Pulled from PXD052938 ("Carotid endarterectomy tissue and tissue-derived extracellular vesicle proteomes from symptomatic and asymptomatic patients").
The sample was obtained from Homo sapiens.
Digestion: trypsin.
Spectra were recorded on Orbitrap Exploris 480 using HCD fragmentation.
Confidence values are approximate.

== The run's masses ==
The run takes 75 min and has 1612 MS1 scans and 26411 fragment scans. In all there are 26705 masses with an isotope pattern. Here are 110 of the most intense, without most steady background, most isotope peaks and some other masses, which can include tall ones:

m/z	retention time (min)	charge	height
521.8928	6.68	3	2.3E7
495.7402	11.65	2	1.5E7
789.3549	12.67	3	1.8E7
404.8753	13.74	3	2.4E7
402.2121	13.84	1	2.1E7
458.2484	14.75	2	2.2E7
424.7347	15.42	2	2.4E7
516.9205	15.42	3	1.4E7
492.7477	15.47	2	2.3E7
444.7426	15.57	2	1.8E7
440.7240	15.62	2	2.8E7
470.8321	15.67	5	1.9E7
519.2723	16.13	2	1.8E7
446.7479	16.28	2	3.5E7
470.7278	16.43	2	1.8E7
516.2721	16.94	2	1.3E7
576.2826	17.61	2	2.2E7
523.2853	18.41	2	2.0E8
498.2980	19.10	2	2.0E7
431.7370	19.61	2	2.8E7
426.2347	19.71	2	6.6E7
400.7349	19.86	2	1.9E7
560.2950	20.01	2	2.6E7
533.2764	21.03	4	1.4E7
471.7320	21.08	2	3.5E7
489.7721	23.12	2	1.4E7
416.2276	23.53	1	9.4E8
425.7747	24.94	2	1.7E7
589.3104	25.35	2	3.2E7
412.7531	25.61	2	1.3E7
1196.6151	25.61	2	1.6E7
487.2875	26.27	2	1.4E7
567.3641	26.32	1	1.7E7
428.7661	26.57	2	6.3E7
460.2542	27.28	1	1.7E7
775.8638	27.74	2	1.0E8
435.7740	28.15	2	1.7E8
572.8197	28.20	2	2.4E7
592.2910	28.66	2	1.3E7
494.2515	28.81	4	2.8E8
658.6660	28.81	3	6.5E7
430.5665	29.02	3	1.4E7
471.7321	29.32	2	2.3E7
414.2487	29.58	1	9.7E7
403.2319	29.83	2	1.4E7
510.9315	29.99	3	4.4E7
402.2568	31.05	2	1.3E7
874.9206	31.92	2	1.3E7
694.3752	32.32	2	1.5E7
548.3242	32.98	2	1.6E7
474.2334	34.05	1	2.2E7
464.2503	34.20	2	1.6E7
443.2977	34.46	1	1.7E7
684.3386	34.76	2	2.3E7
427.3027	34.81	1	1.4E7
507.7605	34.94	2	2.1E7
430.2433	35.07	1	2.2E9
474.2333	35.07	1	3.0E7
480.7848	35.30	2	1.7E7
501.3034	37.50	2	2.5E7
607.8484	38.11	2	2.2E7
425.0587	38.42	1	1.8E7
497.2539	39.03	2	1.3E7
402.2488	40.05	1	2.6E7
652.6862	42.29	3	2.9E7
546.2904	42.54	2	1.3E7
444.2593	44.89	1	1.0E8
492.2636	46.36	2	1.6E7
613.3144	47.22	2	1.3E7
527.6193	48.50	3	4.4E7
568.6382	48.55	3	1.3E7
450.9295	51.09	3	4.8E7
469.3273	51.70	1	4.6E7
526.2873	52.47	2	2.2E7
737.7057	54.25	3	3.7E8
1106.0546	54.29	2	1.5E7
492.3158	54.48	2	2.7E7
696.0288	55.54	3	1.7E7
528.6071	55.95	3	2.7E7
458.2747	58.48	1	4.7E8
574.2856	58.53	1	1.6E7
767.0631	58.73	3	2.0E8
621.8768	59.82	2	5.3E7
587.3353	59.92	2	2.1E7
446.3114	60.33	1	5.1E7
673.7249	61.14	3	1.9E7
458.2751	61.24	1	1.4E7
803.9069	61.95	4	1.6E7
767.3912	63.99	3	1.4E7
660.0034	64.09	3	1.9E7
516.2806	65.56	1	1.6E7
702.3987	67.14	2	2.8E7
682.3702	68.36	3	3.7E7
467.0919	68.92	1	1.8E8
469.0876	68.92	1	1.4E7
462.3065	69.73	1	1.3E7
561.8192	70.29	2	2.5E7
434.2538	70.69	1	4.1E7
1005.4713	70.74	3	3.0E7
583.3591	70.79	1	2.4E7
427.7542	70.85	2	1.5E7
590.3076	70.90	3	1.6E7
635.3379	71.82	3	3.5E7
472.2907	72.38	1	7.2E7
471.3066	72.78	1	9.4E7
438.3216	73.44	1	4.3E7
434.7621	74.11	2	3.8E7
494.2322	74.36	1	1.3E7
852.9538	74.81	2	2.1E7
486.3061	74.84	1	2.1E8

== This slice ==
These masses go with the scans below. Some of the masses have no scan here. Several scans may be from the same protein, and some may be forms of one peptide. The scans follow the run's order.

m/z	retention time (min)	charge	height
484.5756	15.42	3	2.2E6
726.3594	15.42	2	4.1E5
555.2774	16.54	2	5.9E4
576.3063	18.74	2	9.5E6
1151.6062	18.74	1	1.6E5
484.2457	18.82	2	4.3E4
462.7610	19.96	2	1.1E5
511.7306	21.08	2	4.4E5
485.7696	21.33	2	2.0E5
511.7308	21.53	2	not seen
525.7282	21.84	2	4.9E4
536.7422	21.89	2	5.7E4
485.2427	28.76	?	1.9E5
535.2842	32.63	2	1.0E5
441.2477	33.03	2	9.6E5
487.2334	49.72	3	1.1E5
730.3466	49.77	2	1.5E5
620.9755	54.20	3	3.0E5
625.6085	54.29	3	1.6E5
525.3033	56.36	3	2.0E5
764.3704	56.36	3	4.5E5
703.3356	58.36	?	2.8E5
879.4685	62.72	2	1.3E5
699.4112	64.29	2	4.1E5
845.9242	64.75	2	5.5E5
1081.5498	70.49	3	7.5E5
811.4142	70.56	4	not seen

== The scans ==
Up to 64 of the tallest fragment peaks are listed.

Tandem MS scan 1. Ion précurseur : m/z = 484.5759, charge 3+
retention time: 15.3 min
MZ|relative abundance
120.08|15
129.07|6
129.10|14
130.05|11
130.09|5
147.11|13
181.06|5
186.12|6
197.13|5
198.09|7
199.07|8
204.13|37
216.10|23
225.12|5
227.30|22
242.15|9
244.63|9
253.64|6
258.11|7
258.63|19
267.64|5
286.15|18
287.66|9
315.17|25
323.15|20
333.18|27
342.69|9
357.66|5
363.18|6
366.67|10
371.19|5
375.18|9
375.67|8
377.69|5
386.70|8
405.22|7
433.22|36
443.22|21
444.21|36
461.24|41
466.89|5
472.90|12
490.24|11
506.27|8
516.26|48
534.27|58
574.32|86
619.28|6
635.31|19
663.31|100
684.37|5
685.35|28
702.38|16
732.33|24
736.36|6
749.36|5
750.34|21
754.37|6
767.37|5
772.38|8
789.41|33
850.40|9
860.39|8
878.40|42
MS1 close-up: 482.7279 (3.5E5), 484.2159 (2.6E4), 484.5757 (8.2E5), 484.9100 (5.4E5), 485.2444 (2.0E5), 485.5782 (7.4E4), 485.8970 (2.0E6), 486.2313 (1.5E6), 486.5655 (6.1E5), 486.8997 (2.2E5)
Best match: REFTESQLQEGK, 0.99
Matched peaks: Imm-F = 120.08, y1-H2O = 129.10, y1-NH3 = 130.09, y1 = 147.11, y2-H2O = 186.12, int SQ-H2O = 198.09, y2 = 204.13, int SQ = 216.10, int QL = 242.15, int QE = 258.11, b4-H2O²⁺ = 258.63, b4²⁺ = 267.64, b2 = 286.15, y5²⁺ = 287.66, y3-H2O = 315.17, b5-H2O²⁺ = 323.15, y3 = 333.18, y6-H2O²⁺ = 342.69, b6-H2O²⁺ = 366.67, int LQE = 371.19, b6²⁺ = 375.67, y7-NH3²⁺ = 386.70, a3 = 405.22, b3 = 433.22, y4-H2O = 443.22, y4-NH3 = 444.21, y4 = 461.24, a4 = 506.27, b4-H2O = 516.26, b4 = 534.27, y5 = 574.32, a5 = 635.31, b5 = 663.31, y6-H2O = 684.37, y6-NH3 = 685.35, y6 = 702.38, b6-H2O = 732.33, b6 = 750.34, y7-NH3 = 772.38, y7 = 789.41, a7 = 850.40, b7-H2O = 860.39, b7 = 878.40

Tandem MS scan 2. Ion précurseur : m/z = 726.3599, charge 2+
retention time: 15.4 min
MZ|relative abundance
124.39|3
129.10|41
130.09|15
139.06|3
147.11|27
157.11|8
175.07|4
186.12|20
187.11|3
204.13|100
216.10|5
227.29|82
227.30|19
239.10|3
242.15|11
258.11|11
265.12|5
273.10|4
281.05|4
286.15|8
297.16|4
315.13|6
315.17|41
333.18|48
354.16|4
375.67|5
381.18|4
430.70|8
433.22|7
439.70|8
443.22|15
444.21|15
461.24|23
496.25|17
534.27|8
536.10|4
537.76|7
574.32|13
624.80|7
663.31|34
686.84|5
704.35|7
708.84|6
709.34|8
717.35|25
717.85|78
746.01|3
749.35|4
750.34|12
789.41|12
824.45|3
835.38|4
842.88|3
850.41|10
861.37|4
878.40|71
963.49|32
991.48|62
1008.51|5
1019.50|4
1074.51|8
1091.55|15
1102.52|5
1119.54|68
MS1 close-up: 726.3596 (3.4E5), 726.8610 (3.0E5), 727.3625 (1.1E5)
The same neutral mass as scan 1, at another charge and at about the same time. The peaks in common include that scan's b6²⁺, b7, y1, y2, y3, y4, y5 and y7.
Best match: REFTESQLQEGK, 0.99
Matched peaks: y1-H2O = 129.10, y1-NH3 = 130.09, y1 = 147.11, y2-H2O = 186.12, y2-NH3 = 187.11, y2 = 204.13, int SQ = 216.10, int QL = 242.15, int QE = 258.11, b2 = 286.15, int QEG = 315.13, y3-H2O = 315.17, y3 = 333.18, b6²⁺ = 375.67, b7-H2O²⁺ = 430.70, b3 = 433.22, b7²⁺ = 439.70, y4-H2O = 443.22, y4-NH3 = 444.21, y4 = 461.24, b8²⁺ = 496.25, b4 = 534.27, y5 = 574.32, b10²⁺ = 624.80, b5 = 663.31, prec-H2O²⁺ = 717.35, prec-NH3²⁺ = 717.85, b6 = 750.34, y7 = 789.41, a7 = 850.41, b7-NH3 = 861.37, b7 = 878.40, a8 = 963.49, b8 = 991.48, y9 = 1019.50, a9 = 1091.55, b9-NH3 = 1102.52, b9 = 1119.54

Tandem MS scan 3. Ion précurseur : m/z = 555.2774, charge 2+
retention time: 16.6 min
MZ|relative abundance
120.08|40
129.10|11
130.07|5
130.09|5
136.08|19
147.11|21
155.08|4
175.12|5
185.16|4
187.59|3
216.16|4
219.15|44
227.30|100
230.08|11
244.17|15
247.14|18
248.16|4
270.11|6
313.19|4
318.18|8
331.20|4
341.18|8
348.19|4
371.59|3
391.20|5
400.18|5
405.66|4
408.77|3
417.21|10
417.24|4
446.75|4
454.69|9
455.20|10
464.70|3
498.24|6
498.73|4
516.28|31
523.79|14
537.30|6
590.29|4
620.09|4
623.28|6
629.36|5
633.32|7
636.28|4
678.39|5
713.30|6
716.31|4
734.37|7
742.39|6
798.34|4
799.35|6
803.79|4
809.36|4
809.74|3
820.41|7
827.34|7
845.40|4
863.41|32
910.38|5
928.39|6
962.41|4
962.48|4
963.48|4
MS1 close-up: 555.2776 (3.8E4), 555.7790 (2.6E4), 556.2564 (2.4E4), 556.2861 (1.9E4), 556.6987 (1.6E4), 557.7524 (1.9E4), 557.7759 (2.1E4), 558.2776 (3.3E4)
Best match: FVETTDVNGK, 0.99
Matched peaks: Imm-F = 120.08, y1-H2O = 129.10, y1-NH3 = 130.09, y1 = 147.11, a2 = 219.15, b2 = 247.14, y3 = 318.18, a3 = 348.19, y4 = 417.24, y6 = 633.32, y7 = 734.37, y8-H2O = 845.40, y8 = 863.41, y9 = 962.48, y9 iso1 = 963.48

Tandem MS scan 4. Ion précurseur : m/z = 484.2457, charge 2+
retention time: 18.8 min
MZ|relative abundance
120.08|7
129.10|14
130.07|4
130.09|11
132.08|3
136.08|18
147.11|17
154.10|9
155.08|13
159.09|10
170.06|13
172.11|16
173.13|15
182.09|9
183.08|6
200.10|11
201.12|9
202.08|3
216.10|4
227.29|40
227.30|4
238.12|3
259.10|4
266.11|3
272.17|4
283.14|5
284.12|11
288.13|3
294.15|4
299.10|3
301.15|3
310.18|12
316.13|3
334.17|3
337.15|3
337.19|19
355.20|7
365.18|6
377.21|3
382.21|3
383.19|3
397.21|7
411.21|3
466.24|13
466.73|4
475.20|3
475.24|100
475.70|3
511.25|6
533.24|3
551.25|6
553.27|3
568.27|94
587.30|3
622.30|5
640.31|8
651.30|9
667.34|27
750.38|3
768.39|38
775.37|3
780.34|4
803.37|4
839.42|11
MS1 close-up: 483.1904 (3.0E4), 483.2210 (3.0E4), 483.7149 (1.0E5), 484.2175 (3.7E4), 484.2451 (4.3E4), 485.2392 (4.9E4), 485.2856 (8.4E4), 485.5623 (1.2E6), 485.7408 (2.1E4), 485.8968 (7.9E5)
Best match: QATVGNSYK, 0.99
Matched peaks: y1-H2O = 129.10, y1-NH3 = 130.09, Imm-Y = 136.08, y1 = 147.11, a2 = 172.11, int TV-CO = 173.13, b2-H2O = 182.09, b2-NH3 = 183.08, b2 = 200.10, int TV = 201.12, int NS = 202.08, int GNS = 259.10, b3-H2O = 283.14, b3-NH3 = 284.12, b3 = 301.15, y2 = 310.18, y6²⁺ = 334.17, b4-H2O = 382.21, b4-NH3 = 383.19, y3 = 397.21, y8-H2O²⁺ = 411.21, prec-H2O²⁺ = 475.24, y4 = 511.25, y5-NH3 = 551.25, b6-H2O = 553.27, y5 = 568.27, b7-H2O = 640.31, y6 = 667.34, y7-H2O = 750.38, y7 = 768.39, b8-H2O = 803.37, y8 = 839.42

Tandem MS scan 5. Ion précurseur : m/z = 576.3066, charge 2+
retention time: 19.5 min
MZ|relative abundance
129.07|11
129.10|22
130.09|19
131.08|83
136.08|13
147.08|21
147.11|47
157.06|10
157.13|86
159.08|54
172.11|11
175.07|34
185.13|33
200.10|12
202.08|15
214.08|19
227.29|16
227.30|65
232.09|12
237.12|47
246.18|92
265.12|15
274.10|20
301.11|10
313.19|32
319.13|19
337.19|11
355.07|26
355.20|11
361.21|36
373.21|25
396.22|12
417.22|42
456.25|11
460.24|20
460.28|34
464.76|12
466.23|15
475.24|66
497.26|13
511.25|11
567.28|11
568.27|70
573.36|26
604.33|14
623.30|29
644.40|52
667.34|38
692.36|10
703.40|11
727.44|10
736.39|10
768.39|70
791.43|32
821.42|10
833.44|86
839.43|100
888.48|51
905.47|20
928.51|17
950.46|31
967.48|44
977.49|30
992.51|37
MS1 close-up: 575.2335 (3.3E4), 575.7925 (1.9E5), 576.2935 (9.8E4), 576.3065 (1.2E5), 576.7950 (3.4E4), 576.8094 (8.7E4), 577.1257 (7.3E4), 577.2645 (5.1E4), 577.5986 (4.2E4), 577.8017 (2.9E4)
Relative to scan 4, this peptide measures about 184.12 Da heavier. Recurring here: scan 4's y1, y4, y5, y6, y7 and y8.
Best match: ALQATVGNSYK, 0.99
Matched peaks: y1-H2O = 129.10, y1-NH3 = 130.09, Imm-Y = 136.08, y1 = 147.11, a2 = 157.13, b2 = 185.13, b3 = 313.19, y9-H2O²⁺ = 475.24, y4 = 511.25, y5 = 568.27, y6 = 667.34, y7 = 768.39, y8-H2O = 821.42, y8 = 839.43, y9-NH3 = 950.46, y9 = 967.48
Likely also present: SASNM[Oxidation]AIVDVK (2+, m/z 575.79): b2 = 159.08, y2 = 246.18, y3 = 361.21, y4 = 460.28, y5 = 573.36, y6 = 644.40, y7 = 791.43, y8 = 905.47, y9 = 992.51

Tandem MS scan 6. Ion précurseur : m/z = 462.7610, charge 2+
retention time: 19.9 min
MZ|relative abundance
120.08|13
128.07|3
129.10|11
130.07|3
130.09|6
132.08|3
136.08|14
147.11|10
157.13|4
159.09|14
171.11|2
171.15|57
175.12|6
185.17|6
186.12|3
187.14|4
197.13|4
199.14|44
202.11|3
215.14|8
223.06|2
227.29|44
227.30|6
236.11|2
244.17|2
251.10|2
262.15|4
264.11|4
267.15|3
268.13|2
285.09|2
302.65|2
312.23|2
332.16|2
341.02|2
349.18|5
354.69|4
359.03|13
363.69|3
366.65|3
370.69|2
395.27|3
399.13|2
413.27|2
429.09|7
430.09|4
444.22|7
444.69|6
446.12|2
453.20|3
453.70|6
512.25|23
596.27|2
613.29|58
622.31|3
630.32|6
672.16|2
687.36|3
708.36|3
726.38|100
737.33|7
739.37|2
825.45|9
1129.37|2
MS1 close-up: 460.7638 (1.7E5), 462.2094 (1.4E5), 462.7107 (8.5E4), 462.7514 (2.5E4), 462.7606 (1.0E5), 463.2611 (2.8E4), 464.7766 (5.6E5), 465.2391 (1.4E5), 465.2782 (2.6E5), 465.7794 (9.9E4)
Best match: VVITYSSR, 0.99
Matched peaks: Imm-Y = 136.08, a2 = 171.15, y1 = 175.12, int IT-CO = 187.14, int IT-H2O = 197.13, b2 = 199.14, int IT = 215.14, int YS = 251.10, y2 = 262.15, b3 = 312.23, y3-NH3 = 332.16, y3 = 349.18, y6-H2O²⁺ = 354.69, y6²⁺ = 363.69, b4-H2O = 395.27, b4 = 413.27, y4 = 512.25, y5-NH3 = 596.27, y5 = 613.29, y6-H2O = 708.36, y6 = 726.38, y7 = 825.45

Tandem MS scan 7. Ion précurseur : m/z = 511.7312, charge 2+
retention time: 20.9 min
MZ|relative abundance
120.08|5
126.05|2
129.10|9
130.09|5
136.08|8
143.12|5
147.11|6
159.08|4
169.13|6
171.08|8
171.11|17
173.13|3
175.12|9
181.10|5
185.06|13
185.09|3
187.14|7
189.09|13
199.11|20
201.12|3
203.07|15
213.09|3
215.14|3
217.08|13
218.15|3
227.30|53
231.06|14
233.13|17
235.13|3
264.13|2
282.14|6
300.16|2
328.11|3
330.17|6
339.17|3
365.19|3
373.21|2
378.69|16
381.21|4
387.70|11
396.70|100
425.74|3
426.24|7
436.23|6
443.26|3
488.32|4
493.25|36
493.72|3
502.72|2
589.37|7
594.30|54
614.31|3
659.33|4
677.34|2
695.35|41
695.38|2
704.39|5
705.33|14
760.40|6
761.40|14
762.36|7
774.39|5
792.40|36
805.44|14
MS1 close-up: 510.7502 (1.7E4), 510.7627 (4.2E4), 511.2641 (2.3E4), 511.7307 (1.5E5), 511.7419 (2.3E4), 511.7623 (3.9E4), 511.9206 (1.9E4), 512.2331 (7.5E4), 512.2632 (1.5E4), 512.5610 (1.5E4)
Best match: DDPTTGAW[Trp->Kynurenin]R, 0.90
Matched peaks: int TG = 159.08, int PT-CO = 171.11, y1 = 175.12, int PT-H2O = 181.10, int DP-CO = 185.09, int PT = 199.11, a2 = 203.07, int DP = 213.09, b2 = 231.06, int PTT-H2O = 282.14, int PTT = 300.16, b3 = 328.11, y6-H2O²⁺ = 339.17, y2 = 365.19, y7-H2O²⁺ = 387.70, y7²⁺ = 396.70, y3 = 436.23, y4 = 493.25, prec-H2O²⁺ = 502.72, y5 = 594.30, y6-H2O = 677.34, y6 = 695.35, y7-H2O = 774.39, y7 = 792.40

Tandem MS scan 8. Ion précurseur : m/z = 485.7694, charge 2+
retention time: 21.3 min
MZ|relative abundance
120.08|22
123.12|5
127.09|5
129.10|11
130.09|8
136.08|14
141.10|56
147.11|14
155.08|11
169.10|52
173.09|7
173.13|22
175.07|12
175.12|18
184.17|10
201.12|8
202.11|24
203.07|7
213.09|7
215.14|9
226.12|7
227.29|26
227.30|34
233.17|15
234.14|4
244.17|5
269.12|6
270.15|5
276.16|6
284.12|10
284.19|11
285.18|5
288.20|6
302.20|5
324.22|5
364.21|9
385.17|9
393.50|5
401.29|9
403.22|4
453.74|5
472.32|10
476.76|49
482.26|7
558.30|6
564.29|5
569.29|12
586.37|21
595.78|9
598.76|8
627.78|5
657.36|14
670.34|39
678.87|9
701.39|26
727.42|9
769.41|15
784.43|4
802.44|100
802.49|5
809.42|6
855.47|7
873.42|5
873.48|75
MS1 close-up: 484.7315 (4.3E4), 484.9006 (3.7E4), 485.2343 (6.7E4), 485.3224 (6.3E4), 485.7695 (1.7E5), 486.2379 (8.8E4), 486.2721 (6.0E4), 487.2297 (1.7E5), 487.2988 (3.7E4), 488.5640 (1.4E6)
Best match: PATDNALLR, 0.99
Matched peaks: a2 = 141.10, int AT-H2O = 155.08, b2 = 169.10, int AT = 173.09, y1 = 175.12, b3 = 270.15, y2 = 288.20, b4 = 385.17, y3 = 401.29, y4 = 472.32, prec-H2O²⁺ = 476.76, y5 = 586.37, y6 = 701.39, y7-H2O = 784.43, y7 = 802.44, y8-H2O = 855.47, y8 = 873.48

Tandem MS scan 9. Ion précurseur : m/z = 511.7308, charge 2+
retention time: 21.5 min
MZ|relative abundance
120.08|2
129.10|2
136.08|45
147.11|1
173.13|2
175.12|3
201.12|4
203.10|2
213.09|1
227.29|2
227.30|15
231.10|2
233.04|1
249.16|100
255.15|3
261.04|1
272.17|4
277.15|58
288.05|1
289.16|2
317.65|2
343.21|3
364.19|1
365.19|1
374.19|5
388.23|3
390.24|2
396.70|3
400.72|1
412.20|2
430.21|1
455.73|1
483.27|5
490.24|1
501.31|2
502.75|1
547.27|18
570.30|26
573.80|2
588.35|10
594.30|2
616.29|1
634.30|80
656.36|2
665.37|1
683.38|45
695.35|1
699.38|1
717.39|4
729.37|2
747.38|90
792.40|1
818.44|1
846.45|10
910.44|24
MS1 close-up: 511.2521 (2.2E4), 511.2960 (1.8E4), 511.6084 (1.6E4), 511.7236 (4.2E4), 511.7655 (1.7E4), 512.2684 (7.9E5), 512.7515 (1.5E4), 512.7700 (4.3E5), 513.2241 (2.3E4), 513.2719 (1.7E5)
Best match: DDPTTGAW[Trp->Kynurenin]R, 0.40; alternatively none of these, 0.60
Matched peaks: y1 = 175.12, y2 = 365.19, y7²⁺ = 396.70, y5 = 594.30, y6 = 695.35, y7 = 792.40

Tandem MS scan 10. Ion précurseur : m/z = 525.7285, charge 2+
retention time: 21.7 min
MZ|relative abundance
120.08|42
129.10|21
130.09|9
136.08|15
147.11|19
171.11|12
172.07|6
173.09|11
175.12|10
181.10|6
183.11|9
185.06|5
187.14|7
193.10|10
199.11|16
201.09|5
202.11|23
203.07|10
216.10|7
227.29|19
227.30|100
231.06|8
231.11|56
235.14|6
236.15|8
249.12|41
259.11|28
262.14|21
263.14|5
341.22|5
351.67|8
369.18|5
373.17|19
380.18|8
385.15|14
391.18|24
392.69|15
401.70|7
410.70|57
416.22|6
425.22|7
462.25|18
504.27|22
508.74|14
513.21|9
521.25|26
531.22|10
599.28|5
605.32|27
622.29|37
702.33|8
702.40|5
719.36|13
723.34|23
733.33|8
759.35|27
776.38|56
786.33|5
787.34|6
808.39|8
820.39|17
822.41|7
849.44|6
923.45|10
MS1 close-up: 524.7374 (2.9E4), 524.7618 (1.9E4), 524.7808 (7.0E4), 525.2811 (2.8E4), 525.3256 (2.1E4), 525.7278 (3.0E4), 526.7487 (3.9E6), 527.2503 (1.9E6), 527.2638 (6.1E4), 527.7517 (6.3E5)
Compared with scan 7, this peptide measures about 27.99 Da heavier. Recurring here: scan 7's b2 and y1. Moved by the same mass, divided by the ion's charge: that scan's y4 to 521.25, y5 to 622.29, y6 to 723.34, y7 to 820.39, y7²⁺ to 410.70.
Best match: DDPTTGAW[Dioxidation]R, 0.85; alternatively none of these, 0.15
Matched peaks: y1 = 175.12, a2 = 203.07, b2 = 231.06, y7-H2O²⁺ = 401.70, y7²⁺ = 410.70, y4 = 521.25, y5 = 622.29, y6 = 723.34, y7 = 820.39

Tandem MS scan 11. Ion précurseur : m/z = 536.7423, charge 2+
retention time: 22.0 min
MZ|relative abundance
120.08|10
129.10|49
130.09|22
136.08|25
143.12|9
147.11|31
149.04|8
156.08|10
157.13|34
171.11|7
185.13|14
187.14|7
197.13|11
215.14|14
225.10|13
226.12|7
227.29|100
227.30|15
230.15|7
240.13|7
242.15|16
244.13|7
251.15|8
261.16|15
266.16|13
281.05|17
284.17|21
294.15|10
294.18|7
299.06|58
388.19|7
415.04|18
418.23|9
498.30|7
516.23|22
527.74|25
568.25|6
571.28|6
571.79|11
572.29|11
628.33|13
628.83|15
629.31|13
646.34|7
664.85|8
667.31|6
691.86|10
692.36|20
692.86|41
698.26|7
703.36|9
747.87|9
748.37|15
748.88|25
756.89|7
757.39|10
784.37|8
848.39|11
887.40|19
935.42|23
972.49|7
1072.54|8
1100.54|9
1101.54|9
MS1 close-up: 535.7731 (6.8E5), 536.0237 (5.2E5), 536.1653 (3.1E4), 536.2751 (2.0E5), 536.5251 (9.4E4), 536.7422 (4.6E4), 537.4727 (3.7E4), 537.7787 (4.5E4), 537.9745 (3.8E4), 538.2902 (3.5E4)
Best match: HSFYM[Dioxidation]LDK, 0.70; alternatively none of these, 0.30
Matched peaks: Imm-F = 120.08, y1-H2O = 129.10, y1-NH3 = 130.09, Imm-Y = 136.08, y1 = 147.11, b2 = 225.10, y2-H2O = 244.13, prec-H2O²⁺ = 527.74, b5 = 698.26, y6 = 848.39, y7 = 935.42

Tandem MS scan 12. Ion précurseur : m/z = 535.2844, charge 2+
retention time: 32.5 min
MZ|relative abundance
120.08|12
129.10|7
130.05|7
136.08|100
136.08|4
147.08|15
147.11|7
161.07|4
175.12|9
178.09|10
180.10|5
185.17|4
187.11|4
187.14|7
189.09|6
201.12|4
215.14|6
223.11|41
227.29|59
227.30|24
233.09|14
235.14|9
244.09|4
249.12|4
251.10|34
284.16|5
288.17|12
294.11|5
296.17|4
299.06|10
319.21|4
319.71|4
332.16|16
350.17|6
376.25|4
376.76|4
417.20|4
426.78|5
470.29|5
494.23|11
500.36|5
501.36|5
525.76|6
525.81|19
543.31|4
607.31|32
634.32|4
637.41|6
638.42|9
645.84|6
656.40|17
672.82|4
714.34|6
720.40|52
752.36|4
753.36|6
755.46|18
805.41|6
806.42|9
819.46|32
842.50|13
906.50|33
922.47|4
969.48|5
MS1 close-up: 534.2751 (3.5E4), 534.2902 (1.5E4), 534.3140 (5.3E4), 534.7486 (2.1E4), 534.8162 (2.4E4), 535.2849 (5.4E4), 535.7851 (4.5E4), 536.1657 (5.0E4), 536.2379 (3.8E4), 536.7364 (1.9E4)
Best match: YSVLIM[Oxidation]AEK, 0.99
Matched peaks: y1-H2O = 129.10, Imm-Y = 136.08, y1 = 147.11, int SV = 187.11, a2 = 223.11, b2-H2O = 233.09, b2 = 251.10, b3-H2O = 332.16, b3 = 350.17, y4 = 494.23, y5-CH4SO = 543.31, y5 = 607.31, y6-CH4SO = 656.40, y6 = 720.40, y7-CH4SO = 755.46, y7 = 819.46, y8-CH4SO = 842.50, y8 = 906.50

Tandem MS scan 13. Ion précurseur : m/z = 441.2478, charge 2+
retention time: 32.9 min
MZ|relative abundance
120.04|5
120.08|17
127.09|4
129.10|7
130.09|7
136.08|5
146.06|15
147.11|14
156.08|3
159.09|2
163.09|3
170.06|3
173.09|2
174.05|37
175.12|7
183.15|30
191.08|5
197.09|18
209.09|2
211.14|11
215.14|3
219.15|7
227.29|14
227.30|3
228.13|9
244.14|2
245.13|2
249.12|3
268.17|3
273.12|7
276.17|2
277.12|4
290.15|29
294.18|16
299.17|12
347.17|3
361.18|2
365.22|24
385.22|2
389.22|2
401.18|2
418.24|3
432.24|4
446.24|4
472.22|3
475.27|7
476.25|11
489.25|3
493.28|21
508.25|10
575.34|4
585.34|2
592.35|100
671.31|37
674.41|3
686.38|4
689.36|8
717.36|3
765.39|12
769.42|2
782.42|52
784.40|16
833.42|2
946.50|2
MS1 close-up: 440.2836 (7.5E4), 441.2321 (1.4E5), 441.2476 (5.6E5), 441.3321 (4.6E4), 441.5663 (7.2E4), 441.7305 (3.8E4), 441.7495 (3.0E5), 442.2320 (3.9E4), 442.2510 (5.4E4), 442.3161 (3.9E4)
Best match: VW[Trp->Kynurenin]VQAFK, 0.90
Matched peaks: Imm-F = 120.08, y1-H2O = 129.10, y1-NH3 = 130.09, y1 = 147.11, Imm-W = 159.09, int VQ = 228.13, y2-H2O = 276.17, b2 = 290.15, y2 = 294.18, int VQA = 299.17, int QAF = 347.17, y3 = 365.22, b3 = 389.22, prec-H2O²⁺ = 432.24, int VQAF = 446.24, y4-H2O = 475.27, y4-NH3 = 476.25, int W[Trp->Kynurenin]VQA = 489.25, y4 = 493.28, y5 = 592.35, y6-NH3 = 765.39, y6 = 782.42

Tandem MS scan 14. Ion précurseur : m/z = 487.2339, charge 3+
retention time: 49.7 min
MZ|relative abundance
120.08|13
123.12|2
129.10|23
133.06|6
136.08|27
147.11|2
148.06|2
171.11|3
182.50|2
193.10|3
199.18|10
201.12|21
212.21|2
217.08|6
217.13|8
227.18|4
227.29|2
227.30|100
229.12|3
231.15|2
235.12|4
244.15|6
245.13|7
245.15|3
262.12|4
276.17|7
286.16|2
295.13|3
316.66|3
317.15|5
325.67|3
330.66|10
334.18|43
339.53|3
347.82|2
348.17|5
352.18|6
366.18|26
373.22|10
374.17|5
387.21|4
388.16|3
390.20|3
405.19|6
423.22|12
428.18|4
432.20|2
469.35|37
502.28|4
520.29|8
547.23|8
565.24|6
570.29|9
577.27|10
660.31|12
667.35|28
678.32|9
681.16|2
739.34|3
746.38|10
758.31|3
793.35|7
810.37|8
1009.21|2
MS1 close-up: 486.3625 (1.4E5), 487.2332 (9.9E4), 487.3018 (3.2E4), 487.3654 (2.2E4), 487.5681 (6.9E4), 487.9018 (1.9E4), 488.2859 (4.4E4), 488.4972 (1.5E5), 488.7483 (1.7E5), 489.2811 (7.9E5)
Best match: DLHPNTDPFKFE, 0.99
Matched peaks: Imm-F = 120.08, y1 = 148.06, a2 = 201.12, b2 = 229.12, y2 = 295.13, y5-NH3²⁺ = 325.67, b6-H2O²⁺ = 330.66, y5²⁺ = 334.18, b3-H2O = 348.17, b3 = 366.18, int PFK = 373.22, y3 = 423.22, int PNTD = 428.18, int PFKF = 520.29, y4 = 570.29, b5 = 577.27, b6-H2O = 660.31, y5 = 667.35, b6 = 678.32, b7 = 793.35

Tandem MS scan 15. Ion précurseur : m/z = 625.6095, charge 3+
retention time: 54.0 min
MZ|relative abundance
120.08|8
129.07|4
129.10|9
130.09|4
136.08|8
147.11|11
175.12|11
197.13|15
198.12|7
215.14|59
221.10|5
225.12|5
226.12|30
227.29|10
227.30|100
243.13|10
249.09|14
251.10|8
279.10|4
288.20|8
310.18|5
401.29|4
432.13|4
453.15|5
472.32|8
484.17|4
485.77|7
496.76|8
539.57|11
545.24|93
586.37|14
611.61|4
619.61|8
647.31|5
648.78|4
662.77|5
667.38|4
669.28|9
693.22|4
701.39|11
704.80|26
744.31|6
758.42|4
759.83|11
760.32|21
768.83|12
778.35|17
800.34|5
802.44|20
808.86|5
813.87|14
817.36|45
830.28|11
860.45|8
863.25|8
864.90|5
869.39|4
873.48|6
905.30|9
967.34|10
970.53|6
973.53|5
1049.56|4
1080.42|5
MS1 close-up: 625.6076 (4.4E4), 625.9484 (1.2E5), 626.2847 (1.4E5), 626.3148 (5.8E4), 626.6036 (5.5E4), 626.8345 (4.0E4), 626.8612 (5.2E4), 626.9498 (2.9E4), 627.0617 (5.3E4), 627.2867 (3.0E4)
Against scan 8, the neutral mass is about 904.28 Da heavier. Shared peaks include that scan's y1, y2, y3, y4, y5, y6, y7 and y8.
Best match: M[Oxidation]TAFDADDPATDNALLR with a sodium ion in place of a proton (+21.982 Da); the site is not settled, 0.90
Matched peaks: Imm-F = 120.08, y1 = 175.12, a2 = 221.10, b2 = 249.09, y2 = 288.20, y3 = 401.29, y4 = 472.32, y9²⁺ = 485.77, y5 = 586.37, prec-H2O³⁺ = 619.61, y12²⁺ = 647.31, y6 = 701.39, y14²⁺ = 778.35, y7 = 802.44, y15²⁺ = 813.87, y8 = 873.48, b8 = 905.30, y9 = 970.53

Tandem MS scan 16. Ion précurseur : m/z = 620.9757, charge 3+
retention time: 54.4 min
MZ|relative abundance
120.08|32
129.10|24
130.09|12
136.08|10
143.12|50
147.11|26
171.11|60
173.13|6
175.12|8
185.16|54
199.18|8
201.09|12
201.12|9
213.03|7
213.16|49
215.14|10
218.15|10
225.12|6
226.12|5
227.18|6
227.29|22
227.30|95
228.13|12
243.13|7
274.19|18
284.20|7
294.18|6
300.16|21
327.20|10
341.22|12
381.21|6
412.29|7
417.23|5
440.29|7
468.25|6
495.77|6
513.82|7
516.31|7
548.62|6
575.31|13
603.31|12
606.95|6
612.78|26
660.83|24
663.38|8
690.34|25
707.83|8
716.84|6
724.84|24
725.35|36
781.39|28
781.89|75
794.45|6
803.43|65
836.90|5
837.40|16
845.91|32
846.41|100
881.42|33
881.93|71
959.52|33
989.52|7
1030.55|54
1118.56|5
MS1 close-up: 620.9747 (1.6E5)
Best match: VAELENSEFRAFSSFK, 0.99
Matched peaks: Imm-F = 120.08, y1-H2O = 129.10, y1-NH3 = 130.09, a2 = 143.12, y1 = 147.11, b2 = 171.11, y2 = 294.18, b3 = 300.16, y3 = 381.21, y4 = 468.25, y12²⁺ = 724.84, b7-H2O = 725.35, y13²⁺ = 781.39, y14-H2O²⁺ = 836.90, y14²⁺ = 845.91, y15²⁺ = 881.42, y8 = 989.52, y9 = 1118.56
Likely also present: VLAGVLDSVDVR (2+, m/z 621.86): y1 = 175.12, b2 = 213.16, y2 = 274.19, b3 = 284.20, b4 = 341.22, b5 = 440.29, y5 = 575.31, y6 = 690.34, y7 = 803.43, y9 = 959.52, y10 = 1030.55

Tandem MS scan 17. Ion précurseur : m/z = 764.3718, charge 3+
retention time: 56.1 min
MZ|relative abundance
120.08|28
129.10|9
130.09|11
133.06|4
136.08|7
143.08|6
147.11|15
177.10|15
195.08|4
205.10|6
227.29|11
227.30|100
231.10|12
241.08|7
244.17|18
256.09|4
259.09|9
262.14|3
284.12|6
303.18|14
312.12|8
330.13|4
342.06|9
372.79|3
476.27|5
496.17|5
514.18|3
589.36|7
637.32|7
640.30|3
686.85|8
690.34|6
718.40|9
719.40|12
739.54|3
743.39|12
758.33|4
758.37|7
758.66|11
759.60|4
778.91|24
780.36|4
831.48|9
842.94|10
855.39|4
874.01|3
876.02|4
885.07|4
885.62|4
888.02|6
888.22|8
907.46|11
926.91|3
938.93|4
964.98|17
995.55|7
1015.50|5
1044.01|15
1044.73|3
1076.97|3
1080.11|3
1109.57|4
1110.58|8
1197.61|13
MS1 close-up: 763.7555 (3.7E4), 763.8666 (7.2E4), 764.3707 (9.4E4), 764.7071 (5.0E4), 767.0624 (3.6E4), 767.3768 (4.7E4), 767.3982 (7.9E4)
Best match: GFGTDEQAIVDVVANRSNDQR, 0.99
Matched peaks: Imm-F = 120.08, a2 = 177.10, b2 = 205.10, y2 = 303.18, y11²⁺ = 637.32, y12²⁺ = 686.85, y13²⁺ = 743.39, prec-H2O³⁺ = 758.37, y14²⁺ = 778.91, y15²⁺ = 842.94, y16²⁺ = 907.46, y17²⁺ = 964.98, y18²⁺ = 1015.50, y19²⁺ = 1044.01
Likely also present: EEASDYLELDTIK (2+, m/z 763.37): y1 = 147.11, b2 = 259.09, b3 = 330.13, y4 = 476.27, y5 = 589.36, y6 = 718.40, y7 = 831.48, y9 = 1109.57

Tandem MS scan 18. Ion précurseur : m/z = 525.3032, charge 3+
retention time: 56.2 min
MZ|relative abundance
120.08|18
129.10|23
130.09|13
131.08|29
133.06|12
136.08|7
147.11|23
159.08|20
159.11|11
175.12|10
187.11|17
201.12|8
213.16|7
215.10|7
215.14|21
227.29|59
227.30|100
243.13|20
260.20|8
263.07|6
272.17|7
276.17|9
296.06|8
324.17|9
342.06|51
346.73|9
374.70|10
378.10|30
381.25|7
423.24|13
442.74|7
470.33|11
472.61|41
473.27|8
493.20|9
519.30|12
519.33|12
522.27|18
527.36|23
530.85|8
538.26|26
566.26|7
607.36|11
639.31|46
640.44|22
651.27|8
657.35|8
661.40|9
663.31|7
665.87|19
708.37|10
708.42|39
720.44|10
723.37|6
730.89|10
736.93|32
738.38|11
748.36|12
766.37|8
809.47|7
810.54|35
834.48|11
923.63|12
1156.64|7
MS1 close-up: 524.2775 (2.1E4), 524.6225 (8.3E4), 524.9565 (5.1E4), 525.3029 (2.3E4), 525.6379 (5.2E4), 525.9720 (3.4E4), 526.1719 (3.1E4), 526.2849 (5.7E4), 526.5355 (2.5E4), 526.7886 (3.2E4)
Best match: TGPEEHLGILGPLIK, 0.99
Matched peaks: y1-H2O = 129.10, y1-NH3 = 130.09, a2 = 131.08, y1 = 147.11, b2 = 159.08, y2 = 260.20, int ILGP = 381.25, y4 = 470.33, y13³⁺ = 472.61, int PEEH = 493.20, prec-H2O³⁺ = 519.30, y5 = 527.36, y10²⁺ = 530.85, y6 = 640.44, b6 = 651.27, int PEEHLG = 663.31, y13²⁺ = 708.42, y14²⁺ = 736.93, y8 = 810.54, y9 = 923.63
Likely also present: VSHLLGINVTDFTR (3+, m/z 524.62): y1 = 175.12, b2 = 187.11, y2 = 276.17, b3 = 324.17, y3 = 423.24, y4 = 538.26, b6 = 607.36, y5 = 639.31, b7 = 720.44, y6 = 738.38, b8 = 834.48

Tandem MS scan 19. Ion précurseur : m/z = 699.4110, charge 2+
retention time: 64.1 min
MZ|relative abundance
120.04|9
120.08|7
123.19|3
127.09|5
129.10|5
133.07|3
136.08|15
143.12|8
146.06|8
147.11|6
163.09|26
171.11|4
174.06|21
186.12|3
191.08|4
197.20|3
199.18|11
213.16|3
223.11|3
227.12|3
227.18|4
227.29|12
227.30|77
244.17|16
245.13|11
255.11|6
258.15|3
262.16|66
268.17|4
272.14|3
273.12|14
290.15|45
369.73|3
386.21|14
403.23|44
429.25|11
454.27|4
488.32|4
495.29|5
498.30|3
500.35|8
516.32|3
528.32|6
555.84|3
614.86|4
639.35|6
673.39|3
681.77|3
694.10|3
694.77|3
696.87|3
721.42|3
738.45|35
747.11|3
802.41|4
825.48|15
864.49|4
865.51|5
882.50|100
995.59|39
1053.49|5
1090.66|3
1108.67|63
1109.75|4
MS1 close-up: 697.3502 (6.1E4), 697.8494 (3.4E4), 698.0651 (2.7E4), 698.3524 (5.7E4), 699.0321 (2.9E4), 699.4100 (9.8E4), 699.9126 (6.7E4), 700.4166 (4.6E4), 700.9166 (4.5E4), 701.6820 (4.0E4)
Best match: W[Trp->Kynurenin]VLIGSPLVGQPK, 0.90
Matched peaks: y1-H2O = 129.10, int IG-CO = 143.12, y1 = 147.11, a1 = 163.09, int IG = 171.11, int LI-CO = 199.18, int VL = 213.16, int LI = 227.18, y2 = 244.17, int IGS = 258.15, a2 = 262.16, b2-H2O = 272.14, b2 = 290.15, y7²⁺ = 369.73, b3 = 403.23, y4 = 429.25, a4 = 488.32, int PLVGQ = 495.29, y10²⁺ = 498.30, b4 = 516.32, y5 = 528.32, y7-NH3 = 721.42, y7 = 738.45, y8 = 825.48, y9-H2O = 864.49, y9 = 882.50, y10 = 995.59, y11-H2O = 1090.66, y11 = 1108.67

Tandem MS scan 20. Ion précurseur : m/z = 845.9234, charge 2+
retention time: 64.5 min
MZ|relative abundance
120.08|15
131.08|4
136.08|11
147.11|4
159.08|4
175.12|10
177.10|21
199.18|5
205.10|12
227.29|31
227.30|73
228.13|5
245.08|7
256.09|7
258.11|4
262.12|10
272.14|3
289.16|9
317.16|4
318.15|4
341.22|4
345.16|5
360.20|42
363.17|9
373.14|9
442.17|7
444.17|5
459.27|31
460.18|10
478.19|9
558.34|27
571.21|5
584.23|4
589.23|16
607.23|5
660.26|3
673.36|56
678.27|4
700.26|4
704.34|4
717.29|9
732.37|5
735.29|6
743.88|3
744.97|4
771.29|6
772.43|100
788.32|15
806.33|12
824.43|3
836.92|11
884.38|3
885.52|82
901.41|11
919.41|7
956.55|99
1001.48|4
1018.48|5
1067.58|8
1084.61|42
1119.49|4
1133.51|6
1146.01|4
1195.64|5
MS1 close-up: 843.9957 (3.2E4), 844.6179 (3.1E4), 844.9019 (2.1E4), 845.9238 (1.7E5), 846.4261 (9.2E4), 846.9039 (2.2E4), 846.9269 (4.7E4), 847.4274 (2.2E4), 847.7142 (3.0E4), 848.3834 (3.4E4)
Best match: GFGTDEQAIVDVVANR, 0.99
Matched peaks: Imm-F = 120.08, int GT-CO = 131.08, int GT = 159.08, y1 = 175.12, a2 = 177.10, b2 = 205.10, int DE = 245.08, int EQ = 258.11, b3 = 262.12, y2-NH3 = 272.14, y2 = 289.16, b4-H2O = 345.16, y3 = 360.20, b4 = 363.17, int DEQ = 373.14, int DEQA = 444.17, y4 = 459.27, b5-H2O = 460.18, b5 = 478.19, y5 = 558.34, b6-H2O = 589.23, b6 = 607.23, y6 = 673.36, b7-H2O = 717.29, b7 = 735.29, y14²⁺ = 743.88, y7 = 772.43, b8-H2O = 788.32, b8 = 806.33, prec-H2O²⁺ = 836.92, y8 = 885.52, b9-H2O = 901.41, b9 = 919.41, y9 = 956.55, b10 = 1018.48, y10-NH3 = 1067.58, y10 = 1084.61, b11 = 1133.51, y11-H2O = 1195.64

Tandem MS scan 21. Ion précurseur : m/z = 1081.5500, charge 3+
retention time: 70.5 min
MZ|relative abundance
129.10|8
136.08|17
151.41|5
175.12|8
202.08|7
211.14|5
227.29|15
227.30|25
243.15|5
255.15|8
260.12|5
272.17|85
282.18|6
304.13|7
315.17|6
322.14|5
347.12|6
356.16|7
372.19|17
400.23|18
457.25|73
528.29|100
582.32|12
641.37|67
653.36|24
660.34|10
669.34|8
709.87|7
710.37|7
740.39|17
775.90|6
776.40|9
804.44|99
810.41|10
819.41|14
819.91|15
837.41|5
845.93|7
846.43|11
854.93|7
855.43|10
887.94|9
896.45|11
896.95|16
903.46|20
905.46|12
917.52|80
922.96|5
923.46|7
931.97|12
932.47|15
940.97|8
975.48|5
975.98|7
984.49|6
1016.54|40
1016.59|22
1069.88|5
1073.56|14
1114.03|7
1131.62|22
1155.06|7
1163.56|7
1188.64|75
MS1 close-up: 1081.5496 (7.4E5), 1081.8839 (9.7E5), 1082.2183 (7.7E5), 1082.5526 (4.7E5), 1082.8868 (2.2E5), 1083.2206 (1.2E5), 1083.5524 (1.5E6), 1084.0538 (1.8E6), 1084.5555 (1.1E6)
Best match: KNEPLASYLGYTVNSATASSGDVLYIAGQPR, 0.99
Matched peaks: Imm-Y = 136.08, y1 = 175.12, int NS = 202.08, int PL = 211.14, b2 = 243.15, y2-NH3 = 255.15, int SAT = 260.12, y2 = 272.17, int PLA = 282.18, int ASY-H2O = 304.13, int TVN = 315.17, int ASY = 322.14, int SSGD = 347.12, b3 = 372.19, y3 = 400.23, y4 = 457.25, y5 = 528.29, b5 = 582.32, y6 = 641.37, b6 = 653.36, b12-H2O²⁺ = 660.34, b12²⁺ = 669.34, b13-H2O²⁺ = 709.87, b13-H2O²⁺ iso1 = 710.37, b7 = 740.39, b14²⁺ = 775.90, b14²⁺ iso1 = 776.40, y7 = 804.44, b15-H2O²⁺ = 810.41, b15²⁺ = 819.41, b15²⁺ iso1 = 819.91, b16-H2O²⁺ = 845.93, b16-H2O²⁺ iso1 = 846.43, b16²⁺ = 854.93, b16²⁺ iso1 = 855.43, b17-H2O²⁺ = 896.45, b17-NH3²⁺ = 896.95, b8 = 903.46, b17²⁺ = 905.46, y8 = 917.52, b18-H2O²⁺ = 931.97, b18-NH3²⁺ = 932.47, b18²⁺ = 940.97, b19-H2O²⁺ = 975.48, b19-NH3²⁺ = 975.98, b19²⁺ = 984.49, b9 = 1016.54, y9 = 1016.59, b10 = 1073.56, b22²⁺ = 1114.03, y10 = 1131.62, b23-NH3²⁺ = 1155.06, b23²⁺ = 1163.56, y11 = 1188.64

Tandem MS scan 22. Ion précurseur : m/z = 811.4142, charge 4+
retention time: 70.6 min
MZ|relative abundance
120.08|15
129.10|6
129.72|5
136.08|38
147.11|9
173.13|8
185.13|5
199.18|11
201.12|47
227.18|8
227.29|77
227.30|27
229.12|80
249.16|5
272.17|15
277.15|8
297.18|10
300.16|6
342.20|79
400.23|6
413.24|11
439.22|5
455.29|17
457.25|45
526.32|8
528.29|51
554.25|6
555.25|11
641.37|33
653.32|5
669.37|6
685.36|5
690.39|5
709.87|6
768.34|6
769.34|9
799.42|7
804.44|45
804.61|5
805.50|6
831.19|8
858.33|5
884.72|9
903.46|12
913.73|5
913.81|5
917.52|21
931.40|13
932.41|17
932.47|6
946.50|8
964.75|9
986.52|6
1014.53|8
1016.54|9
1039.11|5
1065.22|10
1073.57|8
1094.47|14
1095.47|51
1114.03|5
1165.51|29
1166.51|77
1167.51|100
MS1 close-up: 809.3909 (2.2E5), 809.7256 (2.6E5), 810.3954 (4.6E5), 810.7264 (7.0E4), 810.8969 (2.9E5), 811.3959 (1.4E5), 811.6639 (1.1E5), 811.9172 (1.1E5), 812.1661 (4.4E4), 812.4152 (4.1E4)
Same neutral mass as scan 21, in a different charge state and at about the same time. The peaks in common include that scan's b22²⁺, y2, y3, y4, y5, y6, y7 and y8.
Best match: KNEPLASYLGYTVNSATASSGDVLYIAGQPR, 0.90
Matched peaks: Imm-Y = 136.08, y2 = 272.17, y3 = 400.23, y4 = 457.25, y5 = 528.29, y6 = 641.37, b13-H2O²⁺ = 709.87, y7 = 804.44, b8 = 903.46, y8 = 917.52, b18-NH3²⁺ = 932.47, b9 = 1016.54, b10 = 1073.57, b22²⁺ = 1114.03

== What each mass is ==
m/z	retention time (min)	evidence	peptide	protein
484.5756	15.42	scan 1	REFTESQLQEGK	TAGLN
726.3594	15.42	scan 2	REFTESQLQEGK	TAGLN
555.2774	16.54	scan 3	FVETTDVNGK	CDH13
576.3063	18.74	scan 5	ALQATVGNSYK	LAMP1
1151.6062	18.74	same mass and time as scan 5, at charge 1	ALQATVGNSYK	LAMP1
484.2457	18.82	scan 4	QATVGNSYK	LAMP1
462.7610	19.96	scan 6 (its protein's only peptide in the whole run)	VVITYSSR	CLMP (rests on one peptide)
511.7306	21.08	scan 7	DDPTTGAW[Trp->Kynurenin]R	CDH13
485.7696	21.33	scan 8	PATDNALLR	CDH13
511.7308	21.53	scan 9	DDPTTGAW[Trp->Kynurenin]R (only a guess)	CDH13, if the peptide is right
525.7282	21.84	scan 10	DDPTTGAW[Dioxidation]R	CDH13
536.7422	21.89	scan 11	HSFYM[Dioxidation]LDK (uncertain)	ITGA1, if the peptide is right
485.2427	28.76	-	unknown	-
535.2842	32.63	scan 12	YSVLIM[Oxidation]AEK	PTGFRN
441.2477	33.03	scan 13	VW[Trp->Kynurenin]VQAFK	LAMP1
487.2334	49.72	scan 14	DLHPNTDPFKFE	CDH13
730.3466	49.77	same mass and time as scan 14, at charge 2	DLHPNTDPFKFE	CDH13
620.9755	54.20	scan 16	VAELENSEFRAFSSFK	CD58
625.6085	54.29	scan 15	M[Oxidation]TAFDADDPATDNALLR with a sodium ion in place of a proton (+21.982 Da) (unlocalised)	CDH13
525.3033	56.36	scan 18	TGPEEHLGILGPLIK	HEPH
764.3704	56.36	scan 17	GFGTDEQAIVDVVANRSNDQR	ANXA7
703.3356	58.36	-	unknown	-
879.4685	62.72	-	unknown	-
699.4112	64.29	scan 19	W[Trp->Kynurenin]VLIGSPLVGQPK	ITGA1
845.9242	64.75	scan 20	GFGTDEQAIVDVVANR	ANXA7
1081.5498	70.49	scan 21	KNEPLASYLGYTVNSATASSGDVLYIAGQPR	ITGA1
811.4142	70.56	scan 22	KNEPLASYLGYTVNSATASSGDVLYIAGQPR	ITGA1

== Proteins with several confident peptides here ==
- Scans 3, 7, 8, 10, 14 and 15: 5 peptides of Cadherin-13 (CDH13, P55290). These scans cover residues 214-223, 267-283, 389-397 and 610-621 of its 713 residues. Scan 9 may belong here too.
- Scans 4, 5 and 13: 3 peptides of Lysosome-associated membrane glycoprotein 1 (LAMP1, P11279). These scans cover residues 327-337 and 357-363 of its 417 residues.
- Scans 17 and 20: 2 peptides of Annexin A7 (ANXA7, P20073). These scans cover residues 200-220 of its 488 residues.
- Scans 19, 21 and 22: 2 peptides of Integrin alpha-1 (ITGA1, P56199). These scans cover residues 61-73 and 428-458 of its 1179 residues. Scan 11 may belong here too.